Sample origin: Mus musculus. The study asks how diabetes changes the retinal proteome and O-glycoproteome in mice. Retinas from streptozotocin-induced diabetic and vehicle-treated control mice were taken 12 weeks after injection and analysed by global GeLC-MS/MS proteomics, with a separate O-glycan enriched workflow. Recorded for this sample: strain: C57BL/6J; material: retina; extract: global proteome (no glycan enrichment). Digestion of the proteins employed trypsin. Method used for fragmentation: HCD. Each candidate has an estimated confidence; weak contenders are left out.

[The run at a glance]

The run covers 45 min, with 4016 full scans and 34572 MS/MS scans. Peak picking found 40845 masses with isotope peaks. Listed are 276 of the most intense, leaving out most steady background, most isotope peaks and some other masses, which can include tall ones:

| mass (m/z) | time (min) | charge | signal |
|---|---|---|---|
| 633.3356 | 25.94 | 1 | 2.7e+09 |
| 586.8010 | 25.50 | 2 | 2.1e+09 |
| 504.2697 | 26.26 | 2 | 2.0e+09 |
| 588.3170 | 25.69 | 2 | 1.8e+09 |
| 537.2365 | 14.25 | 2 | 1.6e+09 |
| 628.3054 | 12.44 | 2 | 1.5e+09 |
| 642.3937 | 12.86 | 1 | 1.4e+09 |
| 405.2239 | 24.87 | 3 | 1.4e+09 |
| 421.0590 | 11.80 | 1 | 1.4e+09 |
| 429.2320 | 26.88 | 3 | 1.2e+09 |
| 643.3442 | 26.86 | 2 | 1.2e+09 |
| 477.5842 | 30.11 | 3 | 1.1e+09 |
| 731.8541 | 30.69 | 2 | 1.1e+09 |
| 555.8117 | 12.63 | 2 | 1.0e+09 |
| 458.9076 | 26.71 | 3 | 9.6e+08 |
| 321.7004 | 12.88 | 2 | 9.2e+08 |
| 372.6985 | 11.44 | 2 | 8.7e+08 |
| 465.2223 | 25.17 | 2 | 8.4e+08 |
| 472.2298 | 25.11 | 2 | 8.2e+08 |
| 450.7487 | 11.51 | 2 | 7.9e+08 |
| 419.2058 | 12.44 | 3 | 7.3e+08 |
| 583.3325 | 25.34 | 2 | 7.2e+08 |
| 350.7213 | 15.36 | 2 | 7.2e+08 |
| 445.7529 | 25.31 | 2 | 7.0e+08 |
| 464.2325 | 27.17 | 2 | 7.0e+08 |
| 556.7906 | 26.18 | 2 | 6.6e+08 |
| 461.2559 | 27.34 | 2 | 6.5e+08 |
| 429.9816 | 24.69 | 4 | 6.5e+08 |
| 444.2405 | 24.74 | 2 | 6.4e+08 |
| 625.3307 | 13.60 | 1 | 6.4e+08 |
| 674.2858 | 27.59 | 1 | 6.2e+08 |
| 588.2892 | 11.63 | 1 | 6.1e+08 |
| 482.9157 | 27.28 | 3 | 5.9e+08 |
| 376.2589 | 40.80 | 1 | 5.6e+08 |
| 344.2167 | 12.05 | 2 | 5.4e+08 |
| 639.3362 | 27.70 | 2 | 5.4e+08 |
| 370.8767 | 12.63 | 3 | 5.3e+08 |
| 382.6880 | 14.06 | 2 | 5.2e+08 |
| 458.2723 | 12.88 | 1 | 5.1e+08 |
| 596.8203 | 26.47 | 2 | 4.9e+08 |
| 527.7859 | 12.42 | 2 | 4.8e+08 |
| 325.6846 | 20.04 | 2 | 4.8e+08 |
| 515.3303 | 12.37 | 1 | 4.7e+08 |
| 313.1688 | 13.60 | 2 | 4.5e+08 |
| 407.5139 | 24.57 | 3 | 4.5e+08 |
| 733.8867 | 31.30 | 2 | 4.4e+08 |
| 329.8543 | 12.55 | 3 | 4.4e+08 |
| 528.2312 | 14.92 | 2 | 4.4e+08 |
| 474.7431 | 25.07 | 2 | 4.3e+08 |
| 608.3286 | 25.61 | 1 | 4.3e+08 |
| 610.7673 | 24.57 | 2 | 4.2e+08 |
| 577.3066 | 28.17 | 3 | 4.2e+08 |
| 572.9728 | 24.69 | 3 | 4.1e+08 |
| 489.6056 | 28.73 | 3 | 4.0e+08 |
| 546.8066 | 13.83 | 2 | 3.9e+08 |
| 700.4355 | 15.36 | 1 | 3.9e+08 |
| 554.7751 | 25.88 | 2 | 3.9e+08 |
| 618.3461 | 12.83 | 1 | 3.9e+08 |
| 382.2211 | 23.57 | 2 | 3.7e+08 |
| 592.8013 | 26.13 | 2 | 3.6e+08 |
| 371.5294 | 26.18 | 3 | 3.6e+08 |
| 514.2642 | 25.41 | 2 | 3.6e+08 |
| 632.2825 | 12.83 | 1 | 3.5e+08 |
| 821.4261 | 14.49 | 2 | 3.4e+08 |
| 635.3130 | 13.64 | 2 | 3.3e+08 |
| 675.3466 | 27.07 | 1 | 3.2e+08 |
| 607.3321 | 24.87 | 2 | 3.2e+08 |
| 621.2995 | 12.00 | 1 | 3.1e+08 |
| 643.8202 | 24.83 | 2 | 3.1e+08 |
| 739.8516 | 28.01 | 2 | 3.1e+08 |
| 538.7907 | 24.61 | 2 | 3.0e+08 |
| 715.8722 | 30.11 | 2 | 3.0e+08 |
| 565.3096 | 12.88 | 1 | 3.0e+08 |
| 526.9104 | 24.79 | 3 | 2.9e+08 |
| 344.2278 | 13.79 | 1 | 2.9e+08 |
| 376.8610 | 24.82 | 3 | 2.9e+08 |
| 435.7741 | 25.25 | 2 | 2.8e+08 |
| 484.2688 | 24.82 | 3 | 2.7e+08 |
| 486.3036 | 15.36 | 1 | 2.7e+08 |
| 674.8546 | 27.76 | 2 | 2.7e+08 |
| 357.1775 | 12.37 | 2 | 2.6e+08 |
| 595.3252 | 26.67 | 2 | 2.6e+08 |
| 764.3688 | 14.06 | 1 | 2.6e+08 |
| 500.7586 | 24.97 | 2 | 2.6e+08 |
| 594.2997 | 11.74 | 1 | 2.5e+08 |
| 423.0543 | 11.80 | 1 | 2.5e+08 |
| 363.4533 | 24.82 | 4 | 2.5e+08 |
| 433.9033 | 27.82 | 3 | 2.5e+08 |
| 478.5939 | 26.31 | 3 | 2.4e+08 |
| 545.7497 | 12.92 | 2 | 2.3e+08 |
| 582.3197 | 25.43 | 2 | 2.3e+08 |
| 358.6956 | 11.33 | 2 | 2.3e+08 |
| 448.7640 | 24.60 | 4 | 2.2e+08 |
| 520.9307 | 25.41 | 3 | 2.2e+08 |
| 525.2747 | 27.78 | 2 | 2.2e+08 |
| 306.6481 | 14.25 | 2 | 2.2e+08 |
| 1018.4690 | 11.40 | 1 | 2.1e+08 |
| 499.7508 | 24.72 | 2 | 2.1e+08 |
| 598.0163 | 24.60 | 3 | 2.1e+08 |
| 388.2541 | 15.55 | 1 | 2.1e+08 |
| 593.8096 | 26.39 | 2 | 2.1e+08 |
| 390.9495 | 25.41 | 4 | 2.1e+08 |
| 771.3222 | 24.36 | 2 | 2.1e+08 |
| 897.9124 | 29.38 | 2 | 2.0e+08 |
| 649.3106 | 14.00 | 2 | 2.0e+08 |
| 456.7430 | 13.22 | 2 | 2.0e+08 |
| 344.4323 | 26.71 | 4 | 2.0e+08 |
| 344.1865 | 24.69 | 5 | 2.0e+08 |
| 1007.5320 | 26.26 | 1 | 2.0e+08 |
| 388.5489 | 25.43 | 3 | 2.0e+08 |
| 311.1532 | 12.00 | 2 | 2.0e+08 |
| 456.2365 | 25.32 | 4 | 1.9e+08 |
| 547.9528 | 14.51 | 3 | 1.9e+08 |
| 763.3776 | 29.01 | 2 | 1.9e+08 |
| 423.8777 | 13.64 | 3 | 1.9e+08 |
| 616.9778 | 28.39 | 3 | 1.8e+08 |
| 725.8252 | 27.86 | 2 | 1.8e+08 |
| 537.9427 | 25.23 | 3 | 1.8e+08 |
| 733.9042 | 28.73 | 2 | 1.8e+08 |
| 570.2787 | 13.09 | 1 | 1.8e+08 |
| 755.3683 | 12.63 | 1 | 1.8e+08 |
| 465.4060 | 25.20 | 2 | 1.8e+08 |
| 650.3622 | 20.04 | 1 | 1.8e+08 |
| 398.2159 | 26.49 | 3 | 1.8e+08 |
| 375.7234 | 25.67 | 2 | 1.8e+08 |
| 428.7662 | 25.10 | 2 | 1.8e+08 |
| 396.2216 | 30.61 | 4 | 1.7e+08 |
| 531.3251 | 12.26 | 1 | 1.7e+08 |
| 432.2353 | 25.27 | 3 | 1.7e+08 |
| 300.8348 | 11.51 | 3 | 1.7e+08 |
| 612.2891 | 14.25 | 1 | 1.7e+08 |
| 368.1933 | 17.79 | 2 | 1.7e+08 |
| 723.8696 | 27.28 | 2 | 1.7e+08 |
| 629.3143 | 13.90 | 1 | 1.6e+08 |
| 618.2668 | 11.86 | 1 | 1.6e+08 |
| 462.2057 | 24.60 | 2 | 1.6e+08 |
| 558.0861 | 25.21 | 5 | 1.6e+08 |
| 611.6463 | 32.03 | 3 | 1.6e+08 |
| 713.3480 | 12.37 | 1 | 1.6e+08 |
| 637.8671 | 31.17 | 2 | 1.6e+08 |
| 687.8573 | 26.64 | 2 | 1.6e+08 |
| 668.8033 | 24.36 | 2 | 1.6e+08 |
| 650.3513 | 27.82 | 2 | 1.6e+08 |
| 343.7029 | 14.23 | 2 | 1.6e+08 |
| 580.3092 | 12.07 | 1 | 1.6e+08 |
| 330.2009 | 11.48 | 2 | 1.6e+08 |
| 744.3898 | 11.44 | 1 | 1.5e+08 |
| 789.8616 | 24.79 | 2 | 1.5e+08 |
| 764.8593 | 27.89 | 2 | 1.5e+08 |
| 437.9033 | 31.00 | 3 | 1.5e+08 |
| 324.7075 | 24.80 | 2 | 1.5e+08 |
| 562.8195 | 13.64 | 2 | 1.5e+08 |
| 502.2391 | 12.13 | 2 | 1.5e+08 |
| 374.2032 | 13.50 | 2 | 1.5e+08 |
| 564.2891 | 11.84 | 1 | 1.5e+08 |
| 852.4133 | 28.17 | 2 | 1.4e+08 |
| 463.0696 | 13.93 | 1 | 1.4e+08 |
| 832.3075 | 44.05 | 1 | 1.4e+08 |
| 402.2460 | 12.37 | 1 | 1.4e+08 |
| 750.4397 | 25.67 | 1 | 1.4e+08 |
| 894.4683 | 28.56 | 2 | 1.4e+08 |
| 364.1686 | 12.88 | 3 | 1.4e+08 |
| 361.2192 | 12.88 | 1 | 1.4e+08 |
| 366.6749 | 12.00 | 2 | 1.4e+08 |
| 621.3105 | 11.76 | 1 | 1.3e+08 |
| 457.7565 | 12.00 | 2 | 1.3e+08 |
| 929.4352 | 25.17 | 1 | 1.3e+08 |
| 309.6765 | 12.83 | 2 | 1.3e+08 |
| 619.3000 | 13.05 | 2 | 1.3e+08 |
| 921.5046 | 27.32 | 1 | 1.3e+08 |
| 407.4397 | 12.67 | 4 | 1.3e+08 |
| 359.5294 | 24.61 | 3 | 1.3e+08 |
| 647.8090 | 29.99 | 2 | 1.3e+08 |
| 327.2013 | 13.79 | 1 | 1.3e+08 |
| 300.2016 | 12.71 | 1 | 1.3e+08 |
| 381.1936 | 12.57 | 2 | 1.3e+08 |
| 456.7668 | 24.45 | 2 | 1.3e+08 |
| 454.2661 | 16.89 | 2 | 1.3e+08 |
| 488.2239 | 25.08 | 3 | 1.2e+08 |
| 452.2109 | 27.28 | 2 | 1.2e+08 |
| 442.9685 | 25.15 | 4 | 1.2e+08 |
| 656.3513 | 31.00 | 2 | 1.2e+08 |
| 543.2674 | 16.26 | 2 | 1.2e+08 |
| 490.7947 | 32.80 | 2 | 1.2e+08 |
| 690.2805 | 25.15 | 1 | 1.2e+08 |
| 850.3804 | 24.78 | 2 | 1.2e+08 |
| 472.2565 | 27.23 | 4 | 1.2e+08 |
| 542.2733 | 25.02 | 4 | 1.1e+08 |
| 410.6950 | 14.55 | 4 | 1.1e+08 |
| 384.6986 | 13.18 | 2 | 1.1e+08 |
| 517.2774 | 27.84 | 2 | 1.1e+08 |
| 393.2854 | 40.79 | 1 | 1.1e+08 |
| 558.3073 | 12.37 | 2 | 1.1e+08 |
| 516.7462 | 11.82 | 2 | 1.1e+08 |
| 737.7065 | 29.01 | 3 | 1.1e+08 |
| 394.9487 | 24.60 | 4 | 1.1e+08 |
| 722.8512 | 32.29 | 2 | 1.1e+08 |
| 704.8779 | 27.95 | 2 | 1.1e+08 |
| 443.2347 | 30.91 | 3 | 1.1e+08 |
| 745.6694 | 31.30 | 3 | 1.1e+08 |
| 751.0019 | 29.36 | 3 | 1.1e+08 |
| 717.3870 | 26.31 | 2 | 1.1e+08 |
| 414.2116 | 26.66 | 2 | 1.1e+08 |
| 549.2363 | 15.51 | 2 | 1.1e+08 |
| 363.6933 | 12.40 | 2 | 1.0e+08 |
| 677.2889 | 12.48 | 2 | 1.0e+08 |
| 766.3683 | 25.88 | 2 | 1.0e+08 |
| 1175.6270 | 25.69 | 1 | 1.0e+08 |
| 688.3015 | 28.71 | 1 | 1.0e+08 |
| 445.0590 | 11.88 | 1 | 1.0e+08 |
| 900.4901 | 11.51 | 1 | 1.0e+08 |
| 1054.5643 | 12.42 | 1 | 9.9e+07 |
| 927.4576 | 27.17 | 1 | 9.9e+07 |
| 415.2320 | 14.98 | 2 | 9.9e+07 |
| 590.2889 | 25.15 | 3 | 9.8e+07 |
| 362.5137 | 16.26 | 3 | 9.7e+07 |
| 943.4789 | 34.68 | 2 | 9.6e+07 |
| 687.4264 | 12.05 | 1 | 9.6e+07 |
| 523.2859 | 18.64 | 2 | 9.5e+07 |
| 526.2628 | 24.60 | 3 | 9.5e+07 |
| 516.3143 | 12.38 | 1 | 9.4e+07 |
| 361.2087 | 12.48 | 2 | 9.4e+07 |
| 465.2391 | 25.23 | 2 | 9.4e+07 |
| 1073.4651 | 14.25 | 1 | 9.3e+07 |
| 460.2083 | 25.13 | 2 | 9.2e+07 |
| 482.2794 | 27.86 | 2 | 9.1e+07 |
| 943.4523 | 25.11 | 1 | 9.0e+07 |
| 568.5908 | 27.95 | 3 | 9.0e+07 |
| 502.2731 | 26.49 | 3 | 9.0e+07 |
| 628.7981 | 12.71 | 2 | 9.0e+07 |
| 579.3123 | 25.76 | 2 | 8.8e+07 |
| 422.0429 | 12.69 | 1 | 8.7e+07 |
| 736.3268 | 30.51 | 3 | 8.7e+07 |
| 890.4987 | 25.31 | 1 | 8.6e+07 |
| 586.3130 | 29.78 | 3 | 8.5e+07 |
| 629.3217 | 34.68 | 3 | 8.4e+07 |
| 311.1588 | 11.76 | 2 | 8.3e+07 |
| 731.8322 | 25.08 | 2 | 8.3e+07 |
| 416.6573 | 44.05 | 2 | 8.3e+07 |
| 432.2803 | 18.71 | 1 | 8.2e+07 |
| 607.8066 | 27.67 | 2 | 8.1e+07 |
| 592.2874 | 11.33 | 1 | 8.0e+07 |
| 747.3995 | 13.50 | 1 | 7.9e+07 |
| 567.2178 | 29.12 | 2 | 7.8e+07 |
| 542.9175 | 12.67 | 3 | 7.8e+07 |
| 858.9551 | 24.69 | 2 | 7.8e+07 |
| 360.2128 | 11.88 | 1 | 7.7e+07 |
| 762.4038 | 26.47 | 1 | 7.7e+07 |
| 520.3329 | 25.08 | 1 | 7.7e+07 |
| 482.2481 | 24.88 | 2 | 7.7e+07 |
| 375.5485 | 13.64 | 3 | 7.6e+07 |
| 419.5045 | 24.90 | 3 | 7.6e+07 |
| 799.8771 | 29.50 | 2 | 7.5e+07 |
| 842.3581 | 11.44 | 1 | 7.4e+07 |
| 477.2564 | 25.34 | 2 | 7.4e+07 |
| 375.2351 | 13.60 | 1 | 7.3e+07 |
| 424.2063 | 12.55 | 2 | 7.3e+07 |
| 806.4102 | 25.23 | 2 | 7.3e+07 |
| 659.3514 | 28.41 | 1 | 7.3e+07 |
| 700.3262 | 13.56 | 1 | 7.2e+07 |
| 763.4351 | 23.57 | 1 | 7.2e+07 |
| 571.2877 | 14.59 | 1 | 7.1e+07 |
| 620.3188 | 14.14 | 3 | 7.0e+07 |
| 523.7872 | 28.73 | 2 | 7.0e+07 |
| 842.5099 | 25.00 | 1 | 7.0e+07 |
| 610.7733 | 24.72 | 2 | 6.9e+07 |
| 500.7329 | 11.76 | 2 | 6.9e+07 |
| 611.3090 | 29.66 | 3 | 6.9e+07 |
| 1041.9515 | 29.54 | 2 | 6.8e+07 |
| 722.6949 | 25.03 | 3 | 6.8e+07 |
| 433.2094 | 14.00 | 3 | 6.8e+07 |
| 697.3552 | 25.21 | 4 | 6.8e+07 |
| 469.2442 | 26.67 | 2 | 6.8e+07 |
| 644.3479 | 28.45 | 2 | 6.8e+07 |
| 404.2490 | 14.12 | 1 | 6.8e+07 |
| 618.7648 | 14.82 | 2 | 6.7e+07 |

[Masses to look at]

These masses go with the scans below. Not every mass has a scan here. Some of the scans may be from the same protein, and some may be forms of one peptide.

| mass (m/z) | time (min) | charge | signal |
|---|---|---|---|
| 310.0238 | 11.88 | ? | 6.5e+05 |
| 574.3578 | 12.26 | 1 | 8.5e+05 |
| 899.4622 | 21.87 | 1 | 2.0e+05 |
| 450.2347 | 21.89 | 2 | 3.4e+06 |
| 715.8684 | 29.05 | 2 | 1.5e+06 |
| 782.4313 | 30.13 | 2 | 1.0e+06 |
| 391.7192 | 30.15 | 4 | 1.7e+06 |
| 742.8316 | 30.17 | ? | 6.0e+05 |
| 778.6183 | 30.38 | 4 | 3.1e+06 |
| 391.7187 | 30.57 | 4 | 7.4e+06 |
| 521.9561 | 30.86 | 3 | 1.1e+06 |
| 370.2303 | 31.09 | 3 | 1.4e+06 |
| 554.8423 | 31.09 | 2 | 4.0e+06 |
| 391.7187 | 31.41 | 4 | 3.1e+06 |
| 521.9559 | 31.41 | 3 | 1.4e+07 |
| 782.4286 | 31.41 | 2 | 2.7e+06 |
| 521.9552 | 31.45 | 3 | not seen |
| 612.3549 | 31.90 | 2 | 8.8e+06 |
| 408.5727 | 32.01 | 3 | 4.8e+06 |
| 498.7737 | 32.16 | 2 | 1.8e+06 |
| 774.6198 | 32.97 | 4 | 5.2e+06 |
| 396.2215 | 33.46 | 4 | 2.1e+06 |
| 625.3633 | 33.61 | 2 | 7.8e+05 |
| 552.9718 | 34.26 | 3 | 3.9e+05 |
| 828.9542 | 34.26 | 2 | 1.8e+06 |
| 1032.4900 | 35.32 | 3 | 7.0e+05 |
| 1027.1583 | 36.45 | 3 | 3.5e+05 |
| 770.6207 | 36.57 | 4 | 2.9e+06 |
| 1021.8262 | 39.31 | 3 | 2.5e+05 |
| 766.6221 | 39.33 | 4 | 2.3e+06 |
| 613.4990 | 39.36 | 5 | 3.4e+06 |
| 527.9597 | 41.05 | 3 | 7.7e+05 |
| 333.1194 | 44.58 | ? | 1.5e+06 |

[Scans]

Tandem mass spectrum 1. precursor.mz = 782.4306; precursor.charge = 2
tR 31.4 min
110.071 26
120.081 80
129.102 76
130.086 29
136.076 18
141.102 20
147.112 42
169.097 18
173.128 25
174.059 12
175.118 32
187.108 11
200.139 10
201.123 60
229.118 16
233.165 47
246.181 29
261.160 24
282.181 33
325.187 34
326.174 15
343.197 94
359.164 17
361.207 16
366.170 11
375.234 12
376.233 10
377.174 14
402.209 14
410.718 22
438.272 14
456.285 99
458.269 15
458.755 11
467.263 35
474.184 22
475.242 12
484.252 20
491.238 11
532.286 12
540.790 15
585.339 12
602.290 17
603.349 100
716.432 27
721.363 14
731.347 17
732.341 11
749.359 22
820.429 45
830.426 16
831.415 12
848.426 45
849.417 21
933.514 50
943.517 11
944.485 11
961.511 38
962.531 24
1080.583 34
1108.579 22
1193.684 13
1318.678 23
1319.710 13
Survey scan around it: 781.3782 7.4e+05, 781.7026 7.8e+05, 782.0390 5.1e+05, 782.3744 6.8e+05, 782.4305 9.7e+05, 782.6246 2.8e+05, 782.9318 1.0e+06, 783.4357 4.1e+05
Candidate: SDRDKFVIFLD[-18.0106]VK
Posterior probability: 90%
Runners-up: -
Protein: Alpha-crystallin A chain (Cryaa, P24622)
Assigned peaks:
120.08 imm F
129.10 y1-H2O
130.09 y1-NH3
147.11 y1
233.17 int(IF-CO)
246.18 y2
261.16 int(IF)
325.19 y3-H2O
326.17 y3-NH3
343.20 y3
359.16 b3
438.27 y4-H2O
456.29 y4
585.34 y5-H2O
602.29 b5
603.35 y5
716.43 y6
721.36 a6
731.35 b6-H2O
749.36 b6
820.43 a7
848.43 b7
933.51 a8
944.49 b8-NH3
961.51 b8
1080.58 a9
1108.58 b9
1318.68 b11

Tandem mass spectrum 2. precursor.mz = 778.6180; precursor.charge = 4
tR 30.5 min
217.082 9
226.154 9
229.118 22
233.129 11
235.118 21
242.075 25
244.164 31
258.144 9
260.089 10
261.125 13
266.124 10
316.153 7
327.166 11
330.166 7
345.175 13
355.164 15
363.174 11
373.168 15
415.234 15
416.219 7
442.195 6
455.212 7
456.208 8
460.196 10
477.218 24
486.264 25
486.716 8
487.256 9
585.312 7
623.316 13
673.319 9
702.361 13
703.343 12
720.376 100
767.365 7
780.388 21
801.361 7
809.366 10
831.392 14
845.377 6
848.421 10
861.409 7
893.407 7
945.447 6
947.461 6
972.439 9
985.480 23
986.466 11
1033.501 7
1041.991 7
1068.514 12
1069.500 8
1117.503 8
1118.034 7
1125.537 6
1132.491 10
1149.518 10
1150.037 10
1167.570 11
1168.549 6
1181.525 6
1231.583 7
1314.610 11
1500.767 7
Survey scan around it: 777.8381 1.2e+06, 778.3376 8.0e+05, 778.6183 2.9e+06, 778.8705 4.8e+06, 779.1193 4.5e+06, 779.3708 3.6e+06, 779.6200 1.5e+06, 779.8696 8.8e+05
Candidate: TVLDSGISELMTHMW[+31.9898]FVM[+15.9949]HQPHAGNPK
Posterior probability: 15%
Runners-up: TVLDSGISELM[+31.9898]THMWFVM[+15.9949]HQPHAGNPK - 10%; TVLDSGISELMTHM[+31.9898]WFVM[+15.9949]HQPHAGNPK - 10%; something else - 65%
Protein: Alpha-crystallin A chain (Cryaa, P24622), if the peptide is right
Assigned peaks (best match):
226.15 y2-H2O
235.12 y5-NH3^2
244.16 y2
258.14 int(SGI)
266.12 int(HAG)
345.18 int(SGIS)
363.17 int(HQP)
373.17 int(LDSG)
415.23 y4
477.22 int(PHAGN)
486.26 y5
623.32 y6
703.34 y7-NH3
720.38 y7
809.37 y20^3
831.39 y8-NH3
848.42 y8
985.48 y9
1132.49 b19^2
1231.58 y11

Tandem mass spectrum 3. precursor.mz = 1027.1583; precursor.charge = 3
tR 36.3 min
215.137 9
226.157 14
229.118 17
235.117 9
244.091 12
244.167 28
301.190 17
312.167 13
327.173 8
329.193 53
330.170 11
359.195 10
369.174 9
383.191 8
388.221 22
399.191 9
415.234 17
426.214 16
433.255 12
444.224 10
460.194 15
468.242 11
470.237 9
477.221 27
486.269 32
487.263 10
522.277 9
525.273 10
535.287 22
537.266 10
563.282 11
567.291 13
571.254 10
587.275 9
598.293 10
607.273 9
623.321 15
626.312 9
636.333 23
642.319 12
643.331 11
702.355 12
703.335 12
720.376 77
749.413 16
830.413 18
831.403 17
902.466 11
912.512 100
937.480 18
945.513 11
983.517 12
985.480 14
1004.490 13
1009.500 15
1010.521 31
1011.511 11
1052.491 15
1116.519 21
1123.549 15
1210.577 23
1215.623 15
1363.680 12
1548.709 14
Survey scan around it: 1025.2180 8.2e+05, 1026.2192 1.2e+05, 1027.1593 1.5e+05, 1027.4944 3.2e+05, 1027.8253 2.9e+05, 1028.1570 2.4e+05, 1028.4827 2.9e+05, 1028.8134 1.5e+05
Candidate: TVLDSGISELMTHM[+15.9949]WFVMHQPHAGNPK
Posterior probability: 45%
Runners-up: TVLDSGISELM[+15.9949]THMWFVMHQPHAGNPK - 40%; something else - 15%
Protein: Alpha-crystallin A chain (Cryaa, P24622)
Assigned peaks (best match):
226.16 y2-H2O
244.17 y2
312.17 y6^2
415.23 y4
477.22 int(PHAGN)
486.27 y5
623.32 y6
720.38 y7
831.40 y8-NH3
985.48 y9
1116.52 y10
1215.62 y11

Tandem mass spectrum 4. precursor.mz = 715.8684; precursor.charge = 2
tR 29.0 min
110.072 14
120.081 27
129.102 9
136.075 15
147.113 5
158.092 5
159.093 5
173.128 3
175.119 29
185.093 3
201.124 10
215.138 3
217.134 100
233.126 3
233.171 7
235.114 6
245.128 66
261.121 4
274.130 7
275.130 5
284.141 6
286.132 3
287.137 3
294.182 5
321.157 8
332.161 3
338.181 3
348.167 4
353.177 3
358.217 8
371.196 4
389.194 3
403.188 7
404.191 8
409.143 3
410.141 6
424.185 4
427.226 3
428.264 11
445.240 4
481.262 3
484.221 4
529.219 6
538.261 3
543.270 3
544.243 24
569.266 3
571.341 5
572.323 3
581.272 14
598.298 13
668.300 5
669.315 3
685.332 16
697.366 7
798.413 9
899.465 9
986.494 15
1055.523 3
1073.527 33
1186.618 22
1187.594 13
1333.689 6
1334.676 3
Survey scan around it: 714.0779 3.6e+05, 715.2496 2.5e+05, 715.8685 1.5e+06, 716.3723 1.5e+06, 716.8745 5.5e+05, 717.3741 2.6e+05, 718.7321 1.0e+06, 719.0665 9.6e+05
Candidate: PFLSSTISPYYR
Posterior probability: 99%
Runners-up: -
Protein: Alpha-crystallin A chain (Cryaa, P24622)
Assigned peaks:
120.08 imm F
136.08 imm Y
158.09 y1-NH3
173.13 int(LS-CO)
175.12 y1
185.09 int(SP)
201.12 int(LS)
215.14 int(TI)
217.13 a2
233.13 int(PY-CO)
245.13 b2
261.12 int(PY)
321.16 y2-NH3
338.18 y2
358.22 b3
424.19 int(PYY)
427.23 b4-H2O
445.24 b4
484.22 y3-NH3
581.27 y4-NH3
598.30 y4
668.30 y5-NH3
685.33 y5
798.41 y6
899.47 y7
986.49 y8
1055.52 y9-H2O
1073.53 y9
1186.62 y10
1333.69 y11

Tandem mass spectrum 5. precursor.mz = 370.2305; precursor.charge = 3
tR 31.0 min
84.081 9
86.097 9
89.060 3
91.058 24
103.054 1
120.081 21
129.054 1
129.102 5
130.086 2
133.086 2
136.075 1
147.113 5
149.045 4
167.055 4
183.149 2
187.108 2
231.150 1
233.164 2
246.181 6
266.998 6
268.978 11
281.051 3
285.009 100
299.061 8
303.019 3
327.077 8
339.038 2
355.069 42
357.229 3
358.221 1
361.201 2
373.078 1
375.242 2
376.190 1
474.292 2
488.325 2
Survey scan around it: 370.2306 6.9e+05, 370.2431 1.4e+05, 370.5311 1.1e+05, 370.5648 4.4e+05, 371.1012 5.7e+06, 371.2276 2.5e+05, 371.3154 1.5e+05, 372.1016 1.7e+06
Candidate: KFVIFLDVK
Posterior probability: 95%
Runners-up: -
Protein: Alpha-crystallin A chain (Cryaa, P24622)
Assigned peaks:
84.08 imm K-NH3
86.10 imm L/I
120.08 imm F
129.10 y1-H2O
130.09 y1-NH3
147.11 y1
246.18 y2
357.23 b3-H2O
375.24 b3
474.29 y4
488.33 b4

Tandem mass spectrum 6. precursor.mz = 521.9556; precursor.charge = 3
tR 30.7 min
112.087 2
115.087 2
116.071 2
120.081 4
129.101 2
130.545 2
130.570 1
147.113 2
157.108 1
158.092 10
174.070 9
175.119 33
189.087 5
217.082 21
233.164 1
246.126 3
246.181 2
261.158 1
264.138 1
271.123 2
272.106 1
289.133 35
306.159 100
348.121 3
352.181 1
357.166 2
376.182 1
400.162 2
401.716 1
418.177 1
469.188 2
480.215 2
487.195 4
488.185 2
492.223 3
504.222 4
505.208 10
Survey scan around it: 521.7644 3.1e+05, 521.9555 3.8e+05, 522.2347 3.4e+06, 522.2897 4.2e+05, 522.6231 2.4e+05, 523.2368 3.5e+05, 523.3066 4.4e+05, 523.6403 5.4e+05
Candidate: unknown

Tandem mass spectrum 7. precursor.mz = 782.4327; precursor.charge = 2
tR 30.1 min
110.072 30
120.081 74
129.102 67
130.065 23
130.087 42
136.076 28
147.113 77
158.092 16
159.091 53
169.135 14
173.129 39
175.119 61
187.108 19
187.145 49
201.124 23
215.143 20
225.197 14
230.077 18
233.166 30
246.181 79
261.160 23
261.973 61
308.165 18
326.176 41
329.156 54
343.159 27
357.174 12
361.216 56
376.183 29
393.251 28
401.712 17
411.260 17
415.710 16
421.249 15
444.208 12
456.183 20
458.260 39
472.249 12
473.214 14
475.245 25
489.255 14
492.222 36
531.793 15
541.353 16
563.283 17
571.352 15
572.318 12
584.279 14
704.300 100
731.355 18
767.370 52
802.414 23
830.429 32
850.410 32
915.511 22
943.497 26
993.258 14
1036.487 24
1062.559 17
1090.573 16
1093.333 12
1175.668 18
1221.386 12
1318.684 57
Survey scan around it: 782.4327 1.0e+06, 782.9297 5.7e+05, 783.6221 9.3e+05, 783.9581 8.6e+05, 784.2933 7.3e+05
Candidate: SD[-18.0106]RDKFVIFLDVK
Posterior probability: 40%
Runners-up: SDRD[-18.0106]KFVIFLDVK - 35%; S[-18.0106]DRDKFVIFLDVK - 15%
Protein: Alpha-crystallin A chain (Cryaa, P24622)
Assigned peaks (best match):
120.08 imm F
129.10 y1-H2O
130.09 y1-NH3
147.11 y1
246.18 y2
357.17 b6-H2O^2
415.71 b7^2
456.18 b4
472.25 b8^2
584.28 b5
731.36 b6
830.43 b7
915.51 a8
943.50 b8
1090.57 b9
1318.68 b11

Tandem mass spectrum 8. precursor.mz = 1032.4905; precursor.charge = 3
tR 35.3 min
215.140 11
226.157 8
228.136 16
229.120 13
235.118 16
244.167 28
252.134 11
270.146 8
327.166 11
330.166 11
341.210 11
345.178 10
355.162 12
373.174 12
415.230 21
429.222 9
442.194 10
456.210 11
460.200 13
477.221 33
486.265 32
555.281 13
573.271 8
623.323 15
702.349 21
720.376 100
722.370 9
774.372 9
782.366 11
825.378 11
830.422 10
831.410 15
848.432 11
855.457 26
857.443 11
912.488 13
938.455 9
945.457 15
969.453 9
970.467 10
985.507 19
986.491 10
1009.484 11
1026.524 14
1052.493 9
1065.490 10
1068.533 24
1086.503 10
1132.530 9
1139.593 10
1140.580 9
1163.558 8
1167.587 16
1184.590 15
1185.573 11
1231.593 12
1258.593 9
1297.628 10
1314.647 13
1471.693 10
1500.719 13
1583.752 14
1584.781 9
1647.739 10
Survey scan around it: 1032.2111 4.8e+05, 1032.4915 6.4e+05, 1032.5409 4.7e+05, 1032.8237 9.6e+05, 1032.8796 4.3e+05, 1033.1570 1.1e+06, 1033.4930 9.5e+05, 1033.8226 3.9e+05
Candidate: TVLDSGISELMTHM[+15.9949]WFVM[+15.9949]HQPHAGNPK
Posterior probability: 45%
Runners-up: TVLDSGISELM[+15.9949]THMWFVM[+15.9949]HQPHAGNPK - 45%
Protein: Alpha-crystallin A chain (Cryaa, P24622)
Assigned peaks (best match):
244.17 y2
330.17 int(ISE)
345.18 int(SGIS)
415.23 y4
477.22 int(PHAGN)
486.27 y5
555.28 b6-H2O
623.32 y6
720.38 y7
774.37 y13-NH3^2
831.41 y8-NH3
848.43 y8
1068.53 y10-CH4SO
1132.53 y10
1231.59 y11

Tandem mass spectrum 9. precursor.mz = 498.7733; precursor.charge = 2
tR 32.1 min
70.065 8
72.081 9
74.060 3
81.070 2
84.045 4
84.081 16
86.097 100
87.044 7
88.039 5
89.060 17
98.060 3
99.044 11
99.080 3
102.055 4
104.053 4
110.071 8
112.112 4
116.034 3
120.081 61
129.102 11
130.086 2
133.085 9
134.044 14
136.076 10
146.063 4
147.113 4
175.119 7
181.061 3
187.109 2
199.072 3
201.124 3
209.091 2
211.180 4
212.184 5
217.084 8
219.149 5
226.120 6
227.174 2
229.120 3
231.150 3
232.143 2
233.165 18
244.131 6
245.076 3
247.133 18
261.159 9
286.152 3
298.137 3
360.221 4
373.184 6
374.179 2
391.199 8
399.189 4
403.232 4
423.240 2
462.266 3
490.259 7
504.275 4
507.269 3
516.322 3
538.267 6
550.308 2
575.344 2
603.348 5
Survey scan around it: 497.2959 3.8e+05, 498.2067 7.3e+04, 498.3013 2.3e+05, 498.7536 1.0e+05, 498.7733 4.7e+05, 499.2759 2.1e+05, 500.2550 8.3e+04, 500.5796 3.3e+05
Candidate: DKFVIFLD
Posterior probability: 98%
Runners-up: -
Protein: Alpha-crystallin A chain (Cryaa, P24622)
Assigned peaks:
72.08 imm V
84.08 imm K-NH3
86.10 imm L/I
88.04 a1
116.03 y1-H2O
120.08 imm F
134.04 y1
226.12 b2-H2O
229.12 y2-H2O
233.17 int(IF-CO)
244.13 b2
247.13 y2
261.16 int(IF)
373.18 b3-H2O
391.20 b3
490.26 b4
603.35 b5

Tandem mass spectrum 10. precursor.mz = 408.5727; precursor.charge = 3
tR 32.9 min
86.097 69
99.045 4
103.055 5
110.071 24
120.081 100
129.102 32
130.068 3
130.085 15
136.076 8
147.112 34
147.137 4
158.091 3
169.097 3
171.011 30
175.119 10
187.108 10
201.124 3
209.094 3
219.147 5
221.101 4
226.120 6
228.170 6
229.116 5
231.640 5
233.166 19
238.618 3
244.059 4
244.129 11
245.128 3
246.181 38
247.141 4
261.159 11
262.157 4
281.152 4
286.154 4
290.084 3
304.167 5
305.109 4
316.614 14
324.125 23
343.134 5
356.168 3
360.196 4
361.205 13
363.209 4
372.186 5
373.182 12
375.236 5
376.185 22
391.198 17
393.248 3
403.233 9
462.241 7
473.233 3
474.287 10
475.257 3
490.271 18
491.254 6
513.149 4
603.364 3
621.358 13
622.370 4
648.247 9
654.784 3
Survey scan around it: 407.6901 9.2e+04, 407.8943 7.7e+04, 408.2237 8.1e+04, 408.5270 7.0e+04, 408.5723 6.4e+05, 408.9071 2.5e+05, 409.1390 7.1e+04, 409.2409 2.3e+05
Against scan 5, the neutral mass is about 115.03 Da heavier. Shared peaks include that scan's y1, y2 and y4. Shifted by that mass: that scan's b3 to 490.27 (b4 here).
Candidate: DKFVIFLDVK
Posterior probability: 99%
Runners-up: -
Protein: Alpha-crystallin A chain (Cryaa, P24622)
Assigned peaks:
86.10 imm L/I
120.08 imm F
129.10 y1-H2O
130.09 y1-NH3
147.11 y1
201.12 int(LD-CO)
226.12 b2-H2O
228.17 y2-H2O
229.12 int(LD)
233.17 int(IF-CO)
244.13 b2
246.18 y2
261.16 int(IF)
361.21 y3
373.18 b3-H2O
375.24 int(KFV)
376.19 int(FLD)
391.20 b3
473.23 b4-NH3
474.29 y4
475.26 int(FLDV)
490.27 b4
621.36 y5

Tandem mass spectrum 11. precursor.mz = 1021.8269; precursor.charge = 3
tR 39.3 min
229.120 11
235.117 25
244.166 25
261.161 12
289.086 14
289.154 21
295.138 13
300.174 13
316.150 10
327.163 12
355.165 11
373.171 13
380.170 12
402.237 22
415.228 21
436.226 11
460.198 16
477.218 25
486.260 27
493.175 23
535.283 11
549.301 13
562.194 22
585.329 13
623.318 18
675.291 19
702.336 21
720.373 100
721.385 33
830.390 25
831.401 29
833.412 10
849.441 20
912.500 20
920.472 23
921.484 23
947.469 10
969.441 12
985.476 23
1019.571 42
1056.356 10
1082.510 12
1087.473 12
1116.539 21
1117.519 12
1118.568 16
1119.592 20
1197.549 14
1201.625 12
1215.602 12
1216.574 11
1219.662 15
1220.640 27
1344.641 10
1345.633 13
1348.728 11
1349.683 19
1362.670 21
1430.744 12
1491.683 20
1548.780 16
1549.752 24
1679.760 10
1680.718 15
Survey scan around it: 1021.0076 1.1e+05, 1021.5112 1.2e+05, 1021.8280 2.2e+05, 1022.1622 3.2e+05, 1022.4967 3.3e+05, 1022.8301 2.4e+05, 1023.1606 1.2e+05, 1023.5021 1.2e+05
Candidate: TVLDSGISELMTHMWFVMHQPHAGNPK
Posterior probability: 90%
Runners-up: -
Protein: Alpha-crystallin A chain (Cryaa, P24622)
Assigned peaks:
244.17 y2
316.15 int(LDS)
373.17 int(LDSG)
415.23 y4
477.22 int(PHAGN)
486.26 y5
623.32 y6
720.37 y7
831.40 y8-NH3
1116.54 y10
1215.60 y11
1344.64 b24-H2O^2
1345.63 y12-NH3
1362.67 y12
1548.78 y13
1679.76 y14

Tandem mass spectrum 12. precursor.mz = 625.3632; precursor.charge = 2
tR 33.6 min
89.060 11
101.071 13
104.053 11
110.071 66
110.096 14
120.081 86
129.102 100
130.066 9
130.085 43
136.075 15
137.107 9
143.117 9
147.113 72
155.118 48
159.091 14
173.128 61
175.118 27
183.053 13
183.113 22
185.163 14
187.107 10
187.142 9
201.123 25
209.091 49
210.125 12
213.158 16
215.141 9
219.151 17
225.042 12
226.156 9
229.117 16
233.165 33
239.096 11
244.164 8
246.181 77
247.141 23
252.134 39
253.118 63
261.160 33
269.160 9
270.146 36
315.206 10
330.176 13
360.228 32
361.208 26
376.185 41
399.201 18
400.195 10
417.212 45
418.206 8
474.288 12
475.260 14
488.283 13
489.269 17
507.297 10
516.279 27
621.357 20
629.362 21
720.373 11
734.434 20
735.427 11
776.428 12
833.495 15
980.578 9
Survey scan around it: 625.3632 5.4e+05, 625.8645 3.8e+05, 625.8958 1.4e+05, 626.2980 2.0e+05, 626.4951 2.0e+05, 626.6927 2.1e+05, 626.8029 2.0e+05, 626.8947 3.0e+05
Against scan 10, the neutral mass is about 26.02 Da heavier. The peaks in common include scan 10's y1, y2, y3, y4 and y5. Shifted by that mass: that scan's b2 to 270.15, b3 to 417.21, b4 to 516.28.
Candidate: [+26.0157]-DKFVIFLDVK
Posterior probability: 85%
Runners-up: something else - 15%
Protein: Alpha-crystallin A chain (Cryaa, P24622)
Assigned peaks:
120.08 imm F
129.10 y1-H2O
130.09 y1-NH3
147.11 y1
246.18 y2
252.13 b2-H2O
253.12 b2-NH3
270.15 b2
360.23 int(FVI)
361.21 y3
376.19 int(FLD)
399.20 b3-H2O
417.21 b3
474.29 y4
488.28 a4
489.27 int(IFLD)
507.30 int(FVIF)
516.28 b4
621.36 y5
629.36 b5
734.43 y6
776.43 b6
980.58 y8

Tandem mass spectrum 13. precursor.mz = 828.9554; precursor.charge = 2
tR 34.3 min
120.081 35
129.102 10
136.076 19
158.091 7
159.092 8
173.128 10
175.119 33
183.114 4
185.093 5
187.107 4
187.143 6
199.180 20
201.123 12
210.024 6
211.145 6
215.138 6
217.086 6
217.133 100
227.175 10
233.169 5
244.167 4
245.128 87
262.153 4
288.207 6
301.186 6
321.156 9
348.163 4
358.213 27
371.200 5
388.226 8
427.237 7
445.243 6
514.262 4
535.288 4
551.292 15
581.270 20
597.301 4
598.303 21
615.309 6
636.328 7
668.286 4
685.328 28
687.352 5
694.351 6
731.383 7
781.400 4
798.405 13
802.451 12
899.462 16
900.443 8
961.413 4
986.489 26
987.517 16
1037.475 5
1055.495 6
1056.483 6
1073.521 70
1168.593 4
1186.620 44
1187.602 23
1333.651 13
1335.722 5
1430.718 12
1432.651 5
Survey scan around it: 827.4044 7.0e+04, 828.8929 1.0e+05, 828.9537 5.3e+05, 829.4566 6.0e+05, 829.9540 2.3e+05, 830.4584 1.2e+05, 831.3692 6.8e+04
Against scan 4, this peptide measures about 226.17 Da heavier. Shared peaks include that scan's y1, y4, y5, y6, y7, y8, y9 and y10.
Candidate: LLPFLSSTISPYYR
Posterior probability: 99%
Runners-up: -
Protein: Alpha-crystallin A chain (Cryaa, P24622)
Assigned peaks:
120.08 imm F
136.08 imm Y
158.09 y1-NH3
173.13 int(LS-CO)
175.12 y1
183.11 int(LS-H2O)
185.09 int(SP)
187.14 int(TI-CO)
199.18 a2
201.12 int(LS)
211.15 int(LP)
215.14 int(TI)
217.13 int(PF-CO)
227.18 b2
245.13 int(PF)
321.16 y2-NH3
358.21 int(LPF)
445.24 int(PFLS)
581.27 y4-NH3
598.30 y4
685.33 y5
798.41 y6
899.46 y7
986.49 y8
1056.48 y9-NH3
1073.52 y9
1168.59 y10-H2O
1186.62 y10
1430.72 y12

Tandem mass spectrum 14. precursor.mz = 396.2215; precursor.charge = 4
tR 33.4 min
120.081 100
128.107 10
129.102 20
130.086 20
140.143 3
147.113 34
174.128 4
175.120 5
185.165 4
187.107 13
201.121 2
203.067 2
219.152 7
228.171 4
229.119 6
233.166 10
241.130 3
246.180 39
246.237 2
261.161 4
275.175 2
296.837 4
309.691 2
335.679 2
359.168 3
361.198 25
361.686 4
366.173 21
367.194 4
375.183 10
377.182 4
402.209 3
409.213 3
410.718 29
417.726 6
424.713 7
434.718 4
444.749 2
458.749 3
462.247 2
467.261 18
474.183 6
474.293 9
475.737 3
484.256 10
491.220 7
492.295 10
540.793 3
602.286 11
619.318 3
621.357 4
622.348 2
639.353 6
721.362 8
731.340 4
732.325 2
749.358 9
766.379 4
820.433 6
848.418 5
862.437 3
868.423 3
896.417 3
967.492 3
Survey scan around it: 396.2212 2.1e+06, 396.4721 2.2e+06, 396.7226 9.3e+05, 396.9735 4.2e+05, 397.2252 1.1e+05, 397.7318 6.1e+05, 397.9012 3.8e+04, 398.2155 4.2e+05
Relative to scan 1, the neutral mass is about 18.01 Da heavier. Recurring here: scan 1's b3, b5, b6, b7, y1 and y2. Moved by the same mass: scan 1's y4 to 474.29, y5 to 621.36.
Candidate: SDRDKFVIFLDVK
Posterior probability: 99%
Runners-up: -
Protein: Alpha-crystallin A chain (Cryaa, P24622)
Assigned peaks:
120.08 imm F
129.10 y1-H2O
130.09 y1-NH3
147.11 y1
201.12 int(LD-CO)
203.07 b2
228.17 y2-H2O
229.12 int(LD)
233.17 int(IF-CO)
246.18 y2
261.16 int(IF)
359.17 b3
366.17 b6-H2O^2
375.18 b6^2
424.71 b7^2
474.29 y4
602.29 b5
621.36 y5
721.36 a6
731.34 b6-H2O
732.33 b6-NH3
749.36 b6
820.43 a7
848.42 b7

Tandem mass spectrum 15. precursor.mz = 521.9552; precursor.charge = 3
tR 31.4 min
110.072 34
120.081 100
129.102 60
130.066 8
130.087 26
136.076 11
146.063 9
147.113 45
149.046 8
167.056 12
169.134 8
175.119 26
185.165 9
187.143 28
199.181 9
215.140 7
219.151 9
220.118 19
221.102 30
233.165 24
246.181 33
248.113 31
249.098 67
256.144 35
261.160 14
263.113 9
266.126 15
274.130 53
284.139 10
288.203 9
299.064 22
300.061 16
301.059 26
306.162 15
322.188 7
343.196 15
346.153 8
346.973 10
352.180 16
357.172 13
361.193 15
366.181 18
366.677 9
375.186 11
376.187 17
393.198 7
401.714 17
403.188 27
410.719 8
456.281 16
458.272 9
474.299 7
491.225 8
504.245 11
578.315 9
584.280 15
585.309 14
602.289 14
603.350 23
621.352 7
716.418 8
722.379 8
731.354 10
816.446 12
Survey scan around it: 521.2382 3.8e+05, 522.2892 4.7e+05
Candidate: no reliable match

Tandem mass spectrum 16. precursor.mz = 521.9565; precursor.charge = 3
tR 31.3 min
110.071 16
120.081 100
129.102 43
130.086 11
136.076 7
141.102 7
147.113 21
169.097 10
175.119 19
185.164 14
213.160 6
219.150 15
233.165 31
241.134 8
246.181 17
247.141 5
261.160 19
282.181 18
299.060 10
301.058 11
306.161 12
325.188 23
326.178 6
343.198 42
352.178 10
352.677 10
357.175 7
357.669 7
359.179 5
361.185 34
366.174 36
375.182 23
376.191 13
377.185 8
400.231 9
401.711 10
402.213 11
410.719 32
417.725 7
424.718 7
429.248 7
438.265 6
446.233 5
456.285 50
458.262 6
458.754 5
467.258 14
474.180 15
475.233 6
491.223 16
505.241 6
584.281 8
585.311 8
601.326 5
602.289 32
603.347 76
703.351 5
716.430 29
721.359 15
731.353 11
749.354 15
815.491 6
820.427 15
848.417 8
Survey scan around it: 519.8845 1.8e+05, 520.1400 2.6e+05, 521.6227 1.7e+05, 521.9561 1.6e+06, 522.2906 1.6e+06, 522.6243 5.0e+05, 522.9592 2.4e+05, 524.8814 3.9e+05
Same neutral mass as scan 1, in a different charge state and at about the same time. Shared peaks include that scan's b6, b7, y1, y2, y3, y4, y5 and y6.
Candidate: SDRDKFVIFLD[-18.0106]VK
Posterior probability: 90%
Runners-up: -
Protein: Alpha-crystallin A chain (Cryaa, P24622)
Assigned peaks:
120.08 imm F
129.10 y1-H2O
130.09 y1-NH3
147.11 y1
185.16 int(VI-CO)
213.16 int(VI)
219.15 int(FV-CO)
233.17 int(IF-CO)
246.18 y2
247.14 int(FV)
261.16 int(IF)
325.19 y3-H2O
343.20 y3
366.17 b6-H2O^2
375.18 b6^2
400.23 int(RDK)
424.72 b7^2
438.27 y4-H2O
456.29 y4
584.28 b5-H2O
602.29 b5
603.35 y5
716.43 y6
721.36 a6
731.35 b6-H2O
749.35 b6
815.49 y7
820.43 a7
848.42 b7

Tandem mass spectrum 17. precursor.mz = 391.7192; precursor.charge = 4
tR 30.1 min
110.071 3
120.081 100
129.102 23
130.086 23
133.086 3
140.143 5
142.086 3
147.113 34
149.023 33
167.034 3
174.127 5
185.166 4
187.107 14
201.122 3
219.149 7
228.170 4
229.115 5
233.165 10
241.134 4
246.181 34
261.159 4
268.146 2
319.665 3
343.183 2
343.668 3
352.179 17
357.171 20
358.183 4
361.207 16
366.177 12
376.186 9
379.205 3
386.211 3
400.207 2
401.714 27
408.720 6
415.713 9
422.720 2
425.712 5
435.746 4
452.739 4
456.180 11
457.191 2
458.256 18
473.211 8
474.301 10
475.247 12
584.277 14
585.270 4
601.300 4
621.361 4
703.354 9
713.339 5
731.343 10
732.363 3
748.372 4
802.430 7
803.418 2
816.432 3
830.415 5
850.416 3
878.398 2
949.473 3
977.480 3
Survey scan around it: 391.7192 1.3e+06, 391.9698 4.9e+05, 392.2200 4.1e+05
Candidate: SD[-18.0106]RDKFVIFLDVK
Posterior probability: 40%
Runners-up: SDRD[-18.0106]KFVIFLDVK - 35%; S[-18.0106]DRDKFVIFLDVK - 15%
Protein: Alpha-crystallin A chain (Cryaa, P24622)
Assigned peaks (best match):
120.08 imm F
129.10 y1-H2O
130.09 y1-NH3
147.11 y1
228.17 y2-H2O
233.17 int(IF-CO)
246.18 y2
261.16 int(IF)
357.17 b6-H2O^2
361.21 y3
366.18 b6^2
376.19 int(FLD)
415.71 b7^2
456.18 b4
584.28 b5
621.36 y5
703.35 a6
713.34 b6-H2O
731.34 b6
830.42 b7

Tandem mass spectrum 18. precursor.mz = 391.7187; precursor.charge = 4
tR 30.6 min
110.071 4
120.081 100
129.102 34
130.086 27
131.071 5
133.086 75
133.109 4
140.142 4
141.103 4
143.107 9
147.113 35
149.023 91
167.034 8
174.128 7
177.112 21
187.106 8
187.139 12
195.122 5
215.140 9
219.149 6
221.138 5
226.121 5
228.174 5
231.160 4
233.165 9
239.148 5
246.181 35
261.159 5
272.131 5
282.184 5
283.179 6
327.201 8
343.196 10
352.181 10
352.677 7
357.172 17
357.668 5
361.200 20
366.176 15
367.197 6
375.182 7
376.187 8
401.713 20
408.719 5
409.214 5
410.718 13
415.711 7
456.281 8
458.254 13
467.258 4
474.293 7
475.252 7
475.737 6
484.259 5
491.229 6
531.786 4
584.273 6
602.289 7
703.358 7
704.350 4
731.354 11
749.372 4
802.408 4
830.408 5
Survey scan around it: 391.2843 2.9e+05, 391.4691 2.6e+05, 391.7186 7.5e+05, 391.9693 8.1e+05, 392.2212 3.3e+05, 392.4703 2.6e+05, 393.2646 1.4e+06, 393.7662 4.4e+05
Candidate: unknown

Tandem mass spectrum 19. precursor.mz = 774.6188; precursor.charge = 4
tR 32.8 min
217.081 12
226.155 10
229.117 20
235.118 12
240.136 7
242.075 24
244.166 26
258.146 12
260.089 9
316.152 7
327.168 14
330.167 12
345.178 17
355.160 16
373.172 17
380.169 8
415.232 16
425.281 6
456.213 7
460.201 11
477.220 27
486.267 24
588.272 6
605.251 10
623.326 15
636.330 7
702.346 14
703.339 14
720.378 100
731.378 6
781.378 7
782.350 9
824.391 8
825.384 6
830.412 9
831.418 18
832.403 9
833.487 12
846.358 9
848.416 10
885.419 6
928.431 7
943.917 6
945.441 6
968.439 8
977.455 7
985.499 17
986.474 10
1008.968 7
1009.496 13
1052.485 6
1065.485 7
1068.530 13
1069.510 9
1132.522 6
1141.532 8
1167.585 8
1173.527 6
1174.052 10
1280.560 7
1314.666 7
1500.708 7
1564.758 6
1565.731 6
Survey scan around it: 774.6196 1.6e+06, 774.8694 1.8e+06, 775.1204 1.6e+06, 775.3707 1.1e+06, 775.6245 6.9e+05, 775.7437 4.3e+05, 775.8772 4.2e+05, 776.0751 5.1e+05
Candidate: TVLDSGISELM[+15.9949]THMWFVM[+15.9949]HQPHAGNPK
Posterior probability: 45%
Runners-up: TVLDSGISELMTHM[+15.9949]WFVM[+15.9949]HQPHAGNPK - 40%
Protein: Alpha-crystallin A chain (Cryaa, P24622)
Assigned peaks (best match):
226.16 y2-H2O
240.14 int(SGI-H2O)
242.08 int(DSG-H2O)
244.17 y2
258.15 int(SGI)
260.09 int(DSG)
316.15 int(LDS)
330.17 int(ISE)
345.18 int(SGIS)
373.17 int(LDSG)
380.17 int(HAGN)
415.23 y4
477.22 int(PHAGN)
486.27 y5
623.33 y6
720.38 y7
831.42 y8-NH3
985.50 y9
1068.53 y10-CH4SO
1132.52 y10
1314.67 y12-CH4SO
1564.76 y13

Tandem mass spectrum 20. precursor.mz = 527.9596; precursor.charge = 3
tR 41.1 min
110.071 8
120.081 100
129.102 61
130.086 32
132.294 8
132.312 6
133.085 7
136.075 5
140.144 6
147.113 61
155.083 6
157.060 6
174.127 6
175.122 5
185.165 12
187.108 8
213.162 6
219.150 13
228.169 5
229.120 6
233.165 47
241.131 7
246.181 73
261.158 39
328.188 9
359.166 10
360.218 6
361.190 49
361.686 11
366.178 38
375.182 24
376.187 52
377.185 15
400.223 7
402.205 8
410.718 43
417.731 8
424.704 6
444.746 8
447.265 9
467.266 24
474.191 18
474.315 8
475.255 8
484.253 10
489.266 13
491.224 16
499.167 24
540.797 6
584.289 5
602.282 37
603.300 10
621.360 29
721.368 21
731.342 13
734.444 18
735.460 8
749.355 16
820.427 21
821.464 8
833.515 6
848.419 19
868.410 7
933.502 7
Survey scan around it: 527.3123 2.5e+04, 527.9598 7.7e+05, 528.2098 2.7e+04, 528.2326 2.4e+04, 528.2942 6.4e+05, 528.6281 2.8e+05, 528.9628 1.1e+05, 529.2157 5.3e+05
Same neutral mass as scan 14, in a different charge state, but 8 min later. Recurring here: scan 14's b3, b5, b6, b6^2, b7, y1, y2 and y5.
Candidate: SDRDKFVIFLDVK
Posterior probability: 99%
Runners-up: -
Protein: Alpha-crystallin A chain (Cryaa, P24622)
Assigned peaks:
120.08 imm F
129.10 y1-H2O
130.09 y1-NH3
147.11 y1
228.17 y2-H2O
229.12 int(LD)
233.17 int(IF-CO)
246.18 y2
261.16 int(IF)
328.19 int(LDV)
359.17 b3
366.18 b6-H2O^2
375.18 b6^2
376.19 int(FLD)
474.19 b4
475.26 int(FLDV)
602.28 b5
621.36 y5
731.34 b6-H2O
734.44 y6
749.36 b6
820.43 a7
833.52 y7
848.42 b7

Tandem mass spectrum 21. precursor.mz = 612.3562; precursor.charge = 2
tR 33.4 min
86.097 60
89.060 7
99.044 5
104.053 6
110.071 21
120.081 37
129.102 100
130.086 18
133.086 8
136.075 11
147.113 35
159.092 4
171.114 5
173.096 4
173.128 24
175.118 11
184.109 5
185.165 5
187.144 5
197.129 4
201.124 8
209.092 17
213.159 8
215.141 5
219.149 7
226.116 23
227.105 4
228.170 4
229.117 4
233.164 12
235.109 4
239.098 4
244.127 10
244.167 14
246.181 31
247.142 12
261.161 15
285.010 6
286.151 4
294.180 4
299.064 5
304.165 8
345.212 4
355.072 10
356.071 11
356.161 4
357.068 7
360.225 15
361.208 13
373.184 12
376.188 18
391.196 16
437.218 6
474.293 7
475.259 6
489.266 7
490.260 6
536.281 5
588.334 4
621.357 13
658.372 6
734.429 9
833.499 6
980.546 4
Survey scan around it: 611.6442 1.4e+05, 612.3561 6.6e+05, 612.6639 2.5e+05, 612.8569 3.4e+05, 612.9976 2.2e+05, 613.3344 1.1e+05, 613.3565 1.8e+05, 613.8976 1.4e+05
The same neutral mass as scan 10, at another charge and at about the same time. Shared peaks include scan 10's b2, b3, b4, y1, y2, y3, y4 and y5.
Candidate: DKFVIFLDVK
Posterior probability: 99%
Runners-up: -
Protein: Alpha-crystallin A chain (Cryaa, P24622)
Assigned peaks:
86.10 imm L/I
120.08 imm F
129.10 y1-H2O
130.09 y1-NH3
147.11 y1
226.12 b2-H2O
227.11 b2-NH3
228.17 y2-H2O
244.13 b2
246.18 y2
360.23 int(FVI)
361.21 y3
373.18 b3-H2O
391.20 b3
474.29 y4
489.27 int(IFLD)
490.26 b4
621.36 y5
734.43 y6
833.50 y7

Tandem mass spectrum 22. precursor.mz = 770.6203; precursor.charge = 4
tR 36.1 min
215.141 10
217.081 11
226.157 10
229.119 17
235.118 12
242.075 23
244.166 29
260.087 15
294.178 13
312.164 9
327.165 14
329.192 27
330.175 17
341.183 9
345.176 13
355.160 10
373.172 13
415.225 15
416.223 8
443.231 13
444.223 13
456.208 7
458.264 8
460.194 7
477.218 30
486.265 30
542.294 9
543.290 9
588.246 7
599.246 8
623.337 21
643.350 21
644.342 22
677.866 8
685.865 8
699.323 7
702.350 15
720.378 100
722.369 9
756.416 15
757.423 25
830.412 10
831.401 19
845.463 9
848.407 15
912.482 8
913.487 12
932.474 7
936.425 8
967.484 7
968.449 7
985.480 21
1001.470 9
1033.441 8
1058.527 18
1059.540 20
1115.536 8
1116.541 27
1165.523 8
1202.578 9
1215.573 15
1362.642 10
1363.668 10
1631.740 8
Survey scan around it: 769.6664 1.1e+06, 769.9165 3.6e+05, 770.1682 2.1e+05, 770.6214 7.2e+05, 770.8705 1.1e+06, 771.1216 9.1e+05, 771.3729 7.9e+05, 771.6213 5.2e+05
Compared with scan 11, the neutral mass is about 15.99 Da heavier. Recurring here: that scan's y2, y4, y5, y7 and y10.
Candidate: TVLDSGISELMTHM[+15.9949]WFVMHQPHAGNPK
Posterior probability: 55%
Runners-up: TVLDSGISELM[+15.9949]THMWFVMHQPHAGNPK - 30%; something else - 15%
Protein: Alpha-crystallin A chain (Cryaa, P24622)
Assigned peaks (best match):
226.16 y2-H2O
242.08 int(DSG-H2O)
244.17 y2
260.09 int(DSG)
312.16 y6^2
341.18 y3-NH3
345.18 int(SGIS)
373.17 int(LDSG)
415.23 y4
477.22 int(PHAGN)
486.27 y5
623.34 y6
720.38 y7
831.40 y8-NH3
848.41 y14^2
985.48 y9
1116.54 y10

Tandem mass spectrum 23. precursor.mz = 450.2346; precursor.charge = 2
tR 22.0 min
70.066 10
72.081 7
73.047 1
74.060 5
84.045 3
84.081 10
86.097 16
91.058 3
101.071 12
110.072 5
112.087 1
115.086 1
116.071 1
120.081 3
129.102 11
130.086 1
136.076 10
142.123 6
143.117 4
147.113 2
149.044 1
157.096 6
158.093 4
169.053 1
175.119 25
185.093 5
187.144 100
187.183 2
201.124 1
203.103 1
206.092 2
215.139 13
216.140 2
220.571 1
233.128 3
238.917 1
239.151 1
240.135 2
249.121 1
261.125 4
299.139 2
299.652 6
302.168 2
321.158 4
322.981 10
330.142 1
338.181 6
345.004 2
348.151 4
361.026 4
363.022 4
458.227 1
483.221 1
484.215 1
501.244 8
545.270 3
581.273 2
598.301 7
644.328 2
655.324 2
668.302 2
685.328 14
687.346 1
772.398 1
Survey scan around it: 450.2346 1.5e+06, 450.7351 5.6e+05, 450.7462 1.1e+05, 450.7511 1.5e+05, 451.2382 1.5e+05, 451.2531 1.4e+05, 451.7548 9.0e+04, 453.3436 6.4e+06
Relative to scan 4, this peptide measures about 531.27 Da lighter. Shared peaks include scan 4's y1, y2, y4 and y5.
Candidate: TISPYYR
Posterior probability: 98%
Runners-up: -
Protein: Alpha-crystallin A chain (Cryaa, P24622)
Assigned peaks:
70.07 imm P
74.06 a1
86.10 imm L/I
112.09 imm R-NH3
136.08 imm Y
157.10 int(SP-CO)
158.09 y1-NH3
175.12 y1
185.09 int(SP)
187.14 a2
201.12 int(IS)
215.14 b2
233.13 int(PY-CO)
261.13 int(PY)
299.65 y4^2
302.17 b3
321.16 y2-NH3
338.18 y2
484.22 y3-NH3
501.24 y3
581.27 y4-NH3
598.30 y4
668.30 y5-NH3
685.33 y5

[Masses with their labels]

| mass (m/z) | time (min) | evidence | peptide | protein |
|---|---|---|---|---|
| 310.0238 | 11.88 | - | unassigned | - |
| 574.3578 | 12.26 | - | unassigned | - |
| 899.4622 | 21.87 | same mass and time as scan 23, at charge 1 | TISPYYR | Cryaa |
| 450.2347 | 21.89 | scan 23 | TISPYYR | Cryaa |
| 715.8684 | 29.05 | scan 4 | PFLSSTISPYYR | Cryaa |
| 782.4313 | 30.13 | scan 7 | SD[-18.0106]RDKFVIFLDVK (site uncertain) | Cryaa |
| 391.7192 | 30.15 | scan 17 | SD[-18.0106]RDKFVIFLDVK (site uncertain) | Cryaa |
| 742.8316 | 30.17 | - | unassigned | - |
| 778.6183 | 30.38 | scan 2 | TVLDSGISELMTHMW[+31.9898]FVM[+15.9949]HQPHAGNPK (only a guess) | Cryaa, if the peptide is right |
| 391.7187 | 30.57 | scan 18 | unassigned | - |
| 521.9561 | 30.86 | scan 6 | unassigned | - |
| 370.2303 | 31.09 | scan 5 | KFVIFLDVK | Cryaa |
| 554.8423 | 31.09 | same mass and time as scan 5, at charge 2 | KFVIFLDVK | Cryaa |
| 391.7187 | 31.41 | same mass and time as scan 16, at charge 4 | SDRDKFVIFLD[-18.0106]VK | Cryaa |
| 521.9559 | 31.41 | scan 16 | SDRDKFVIFLD[-18.0106]VK | Cryaa |
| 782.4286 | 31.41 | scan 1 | SDRDKFVIFLD[-18.0106]VK | Cryaa |
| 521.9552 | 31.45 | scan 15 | unassigned | - |
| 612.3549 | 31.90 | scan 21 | DKFVIFLDVK | Cryaa |
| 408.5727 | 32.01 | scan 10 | DKFVIFLDVK | Cryaa |
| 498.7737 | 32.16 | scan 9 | DKFVIFLD | Cryaa |
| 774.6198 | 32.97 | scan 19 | TVLDSGISELM[+15.9949]THMWFVM[+15.9949]HQPHAGNPK (site uncertain) | Cryaa |
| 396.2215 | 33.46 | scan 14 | SDRDKFVIFLDVK | Cryaa |
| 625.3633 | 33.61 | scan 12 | [+26.0157]-DKFVIFLDVK | Cryaa |
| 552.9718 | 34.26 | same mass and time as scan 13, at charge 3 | LLPFLSSTISPYYR | Cryaa |
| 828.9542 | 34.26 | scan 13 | LLPFLSSTISPYYR | Cryaa |
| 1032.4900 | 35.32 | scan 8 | TVLDSGISELMTHM[+15.9949]WFVM[+15.9949]HQPHAGNPK (site uncertain) | Cryaa |
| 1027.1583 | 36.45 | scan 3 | TVLDSGISELMTHM[+15.9949]WFVMHQPHAGNPK (site uncertain) | Cryaa |
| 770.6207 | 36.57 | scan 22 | TVLDSGISELMTHM[+15.9949]WFVMHQPHAGNPK (site uncertain) | Cryaa |
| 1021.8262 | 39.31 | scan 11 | TVLDSGISELMTHMWFVMHQPHAGNPK | Cryaa |
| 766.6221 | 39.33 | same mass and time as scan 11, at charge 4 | TVLDSGISELMTHMWFVMHQPHAGNPK | Cryaa |
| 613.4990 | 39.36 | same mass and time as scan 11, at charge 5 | TVLDSGISELMTHMWFVMHQPHAGNPK | Cryaa |
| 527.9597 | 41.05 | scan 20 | SDRDKFVIFLDVK | Cryaa |
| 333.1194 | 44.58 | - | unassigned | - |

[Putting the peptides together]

- Scans 1, 3, 4, 5, 7, 8, 9, 10, 11, 12, 13, 14, 16, 17, 19, 20, 21, 22 and 23: 8 peptides of Alpha-crystallin A chain (Cryaa, P24622). These scans cover residues 36-49, 55-81 and 89-101 of its 196 residues. Scan 2 may belong here too.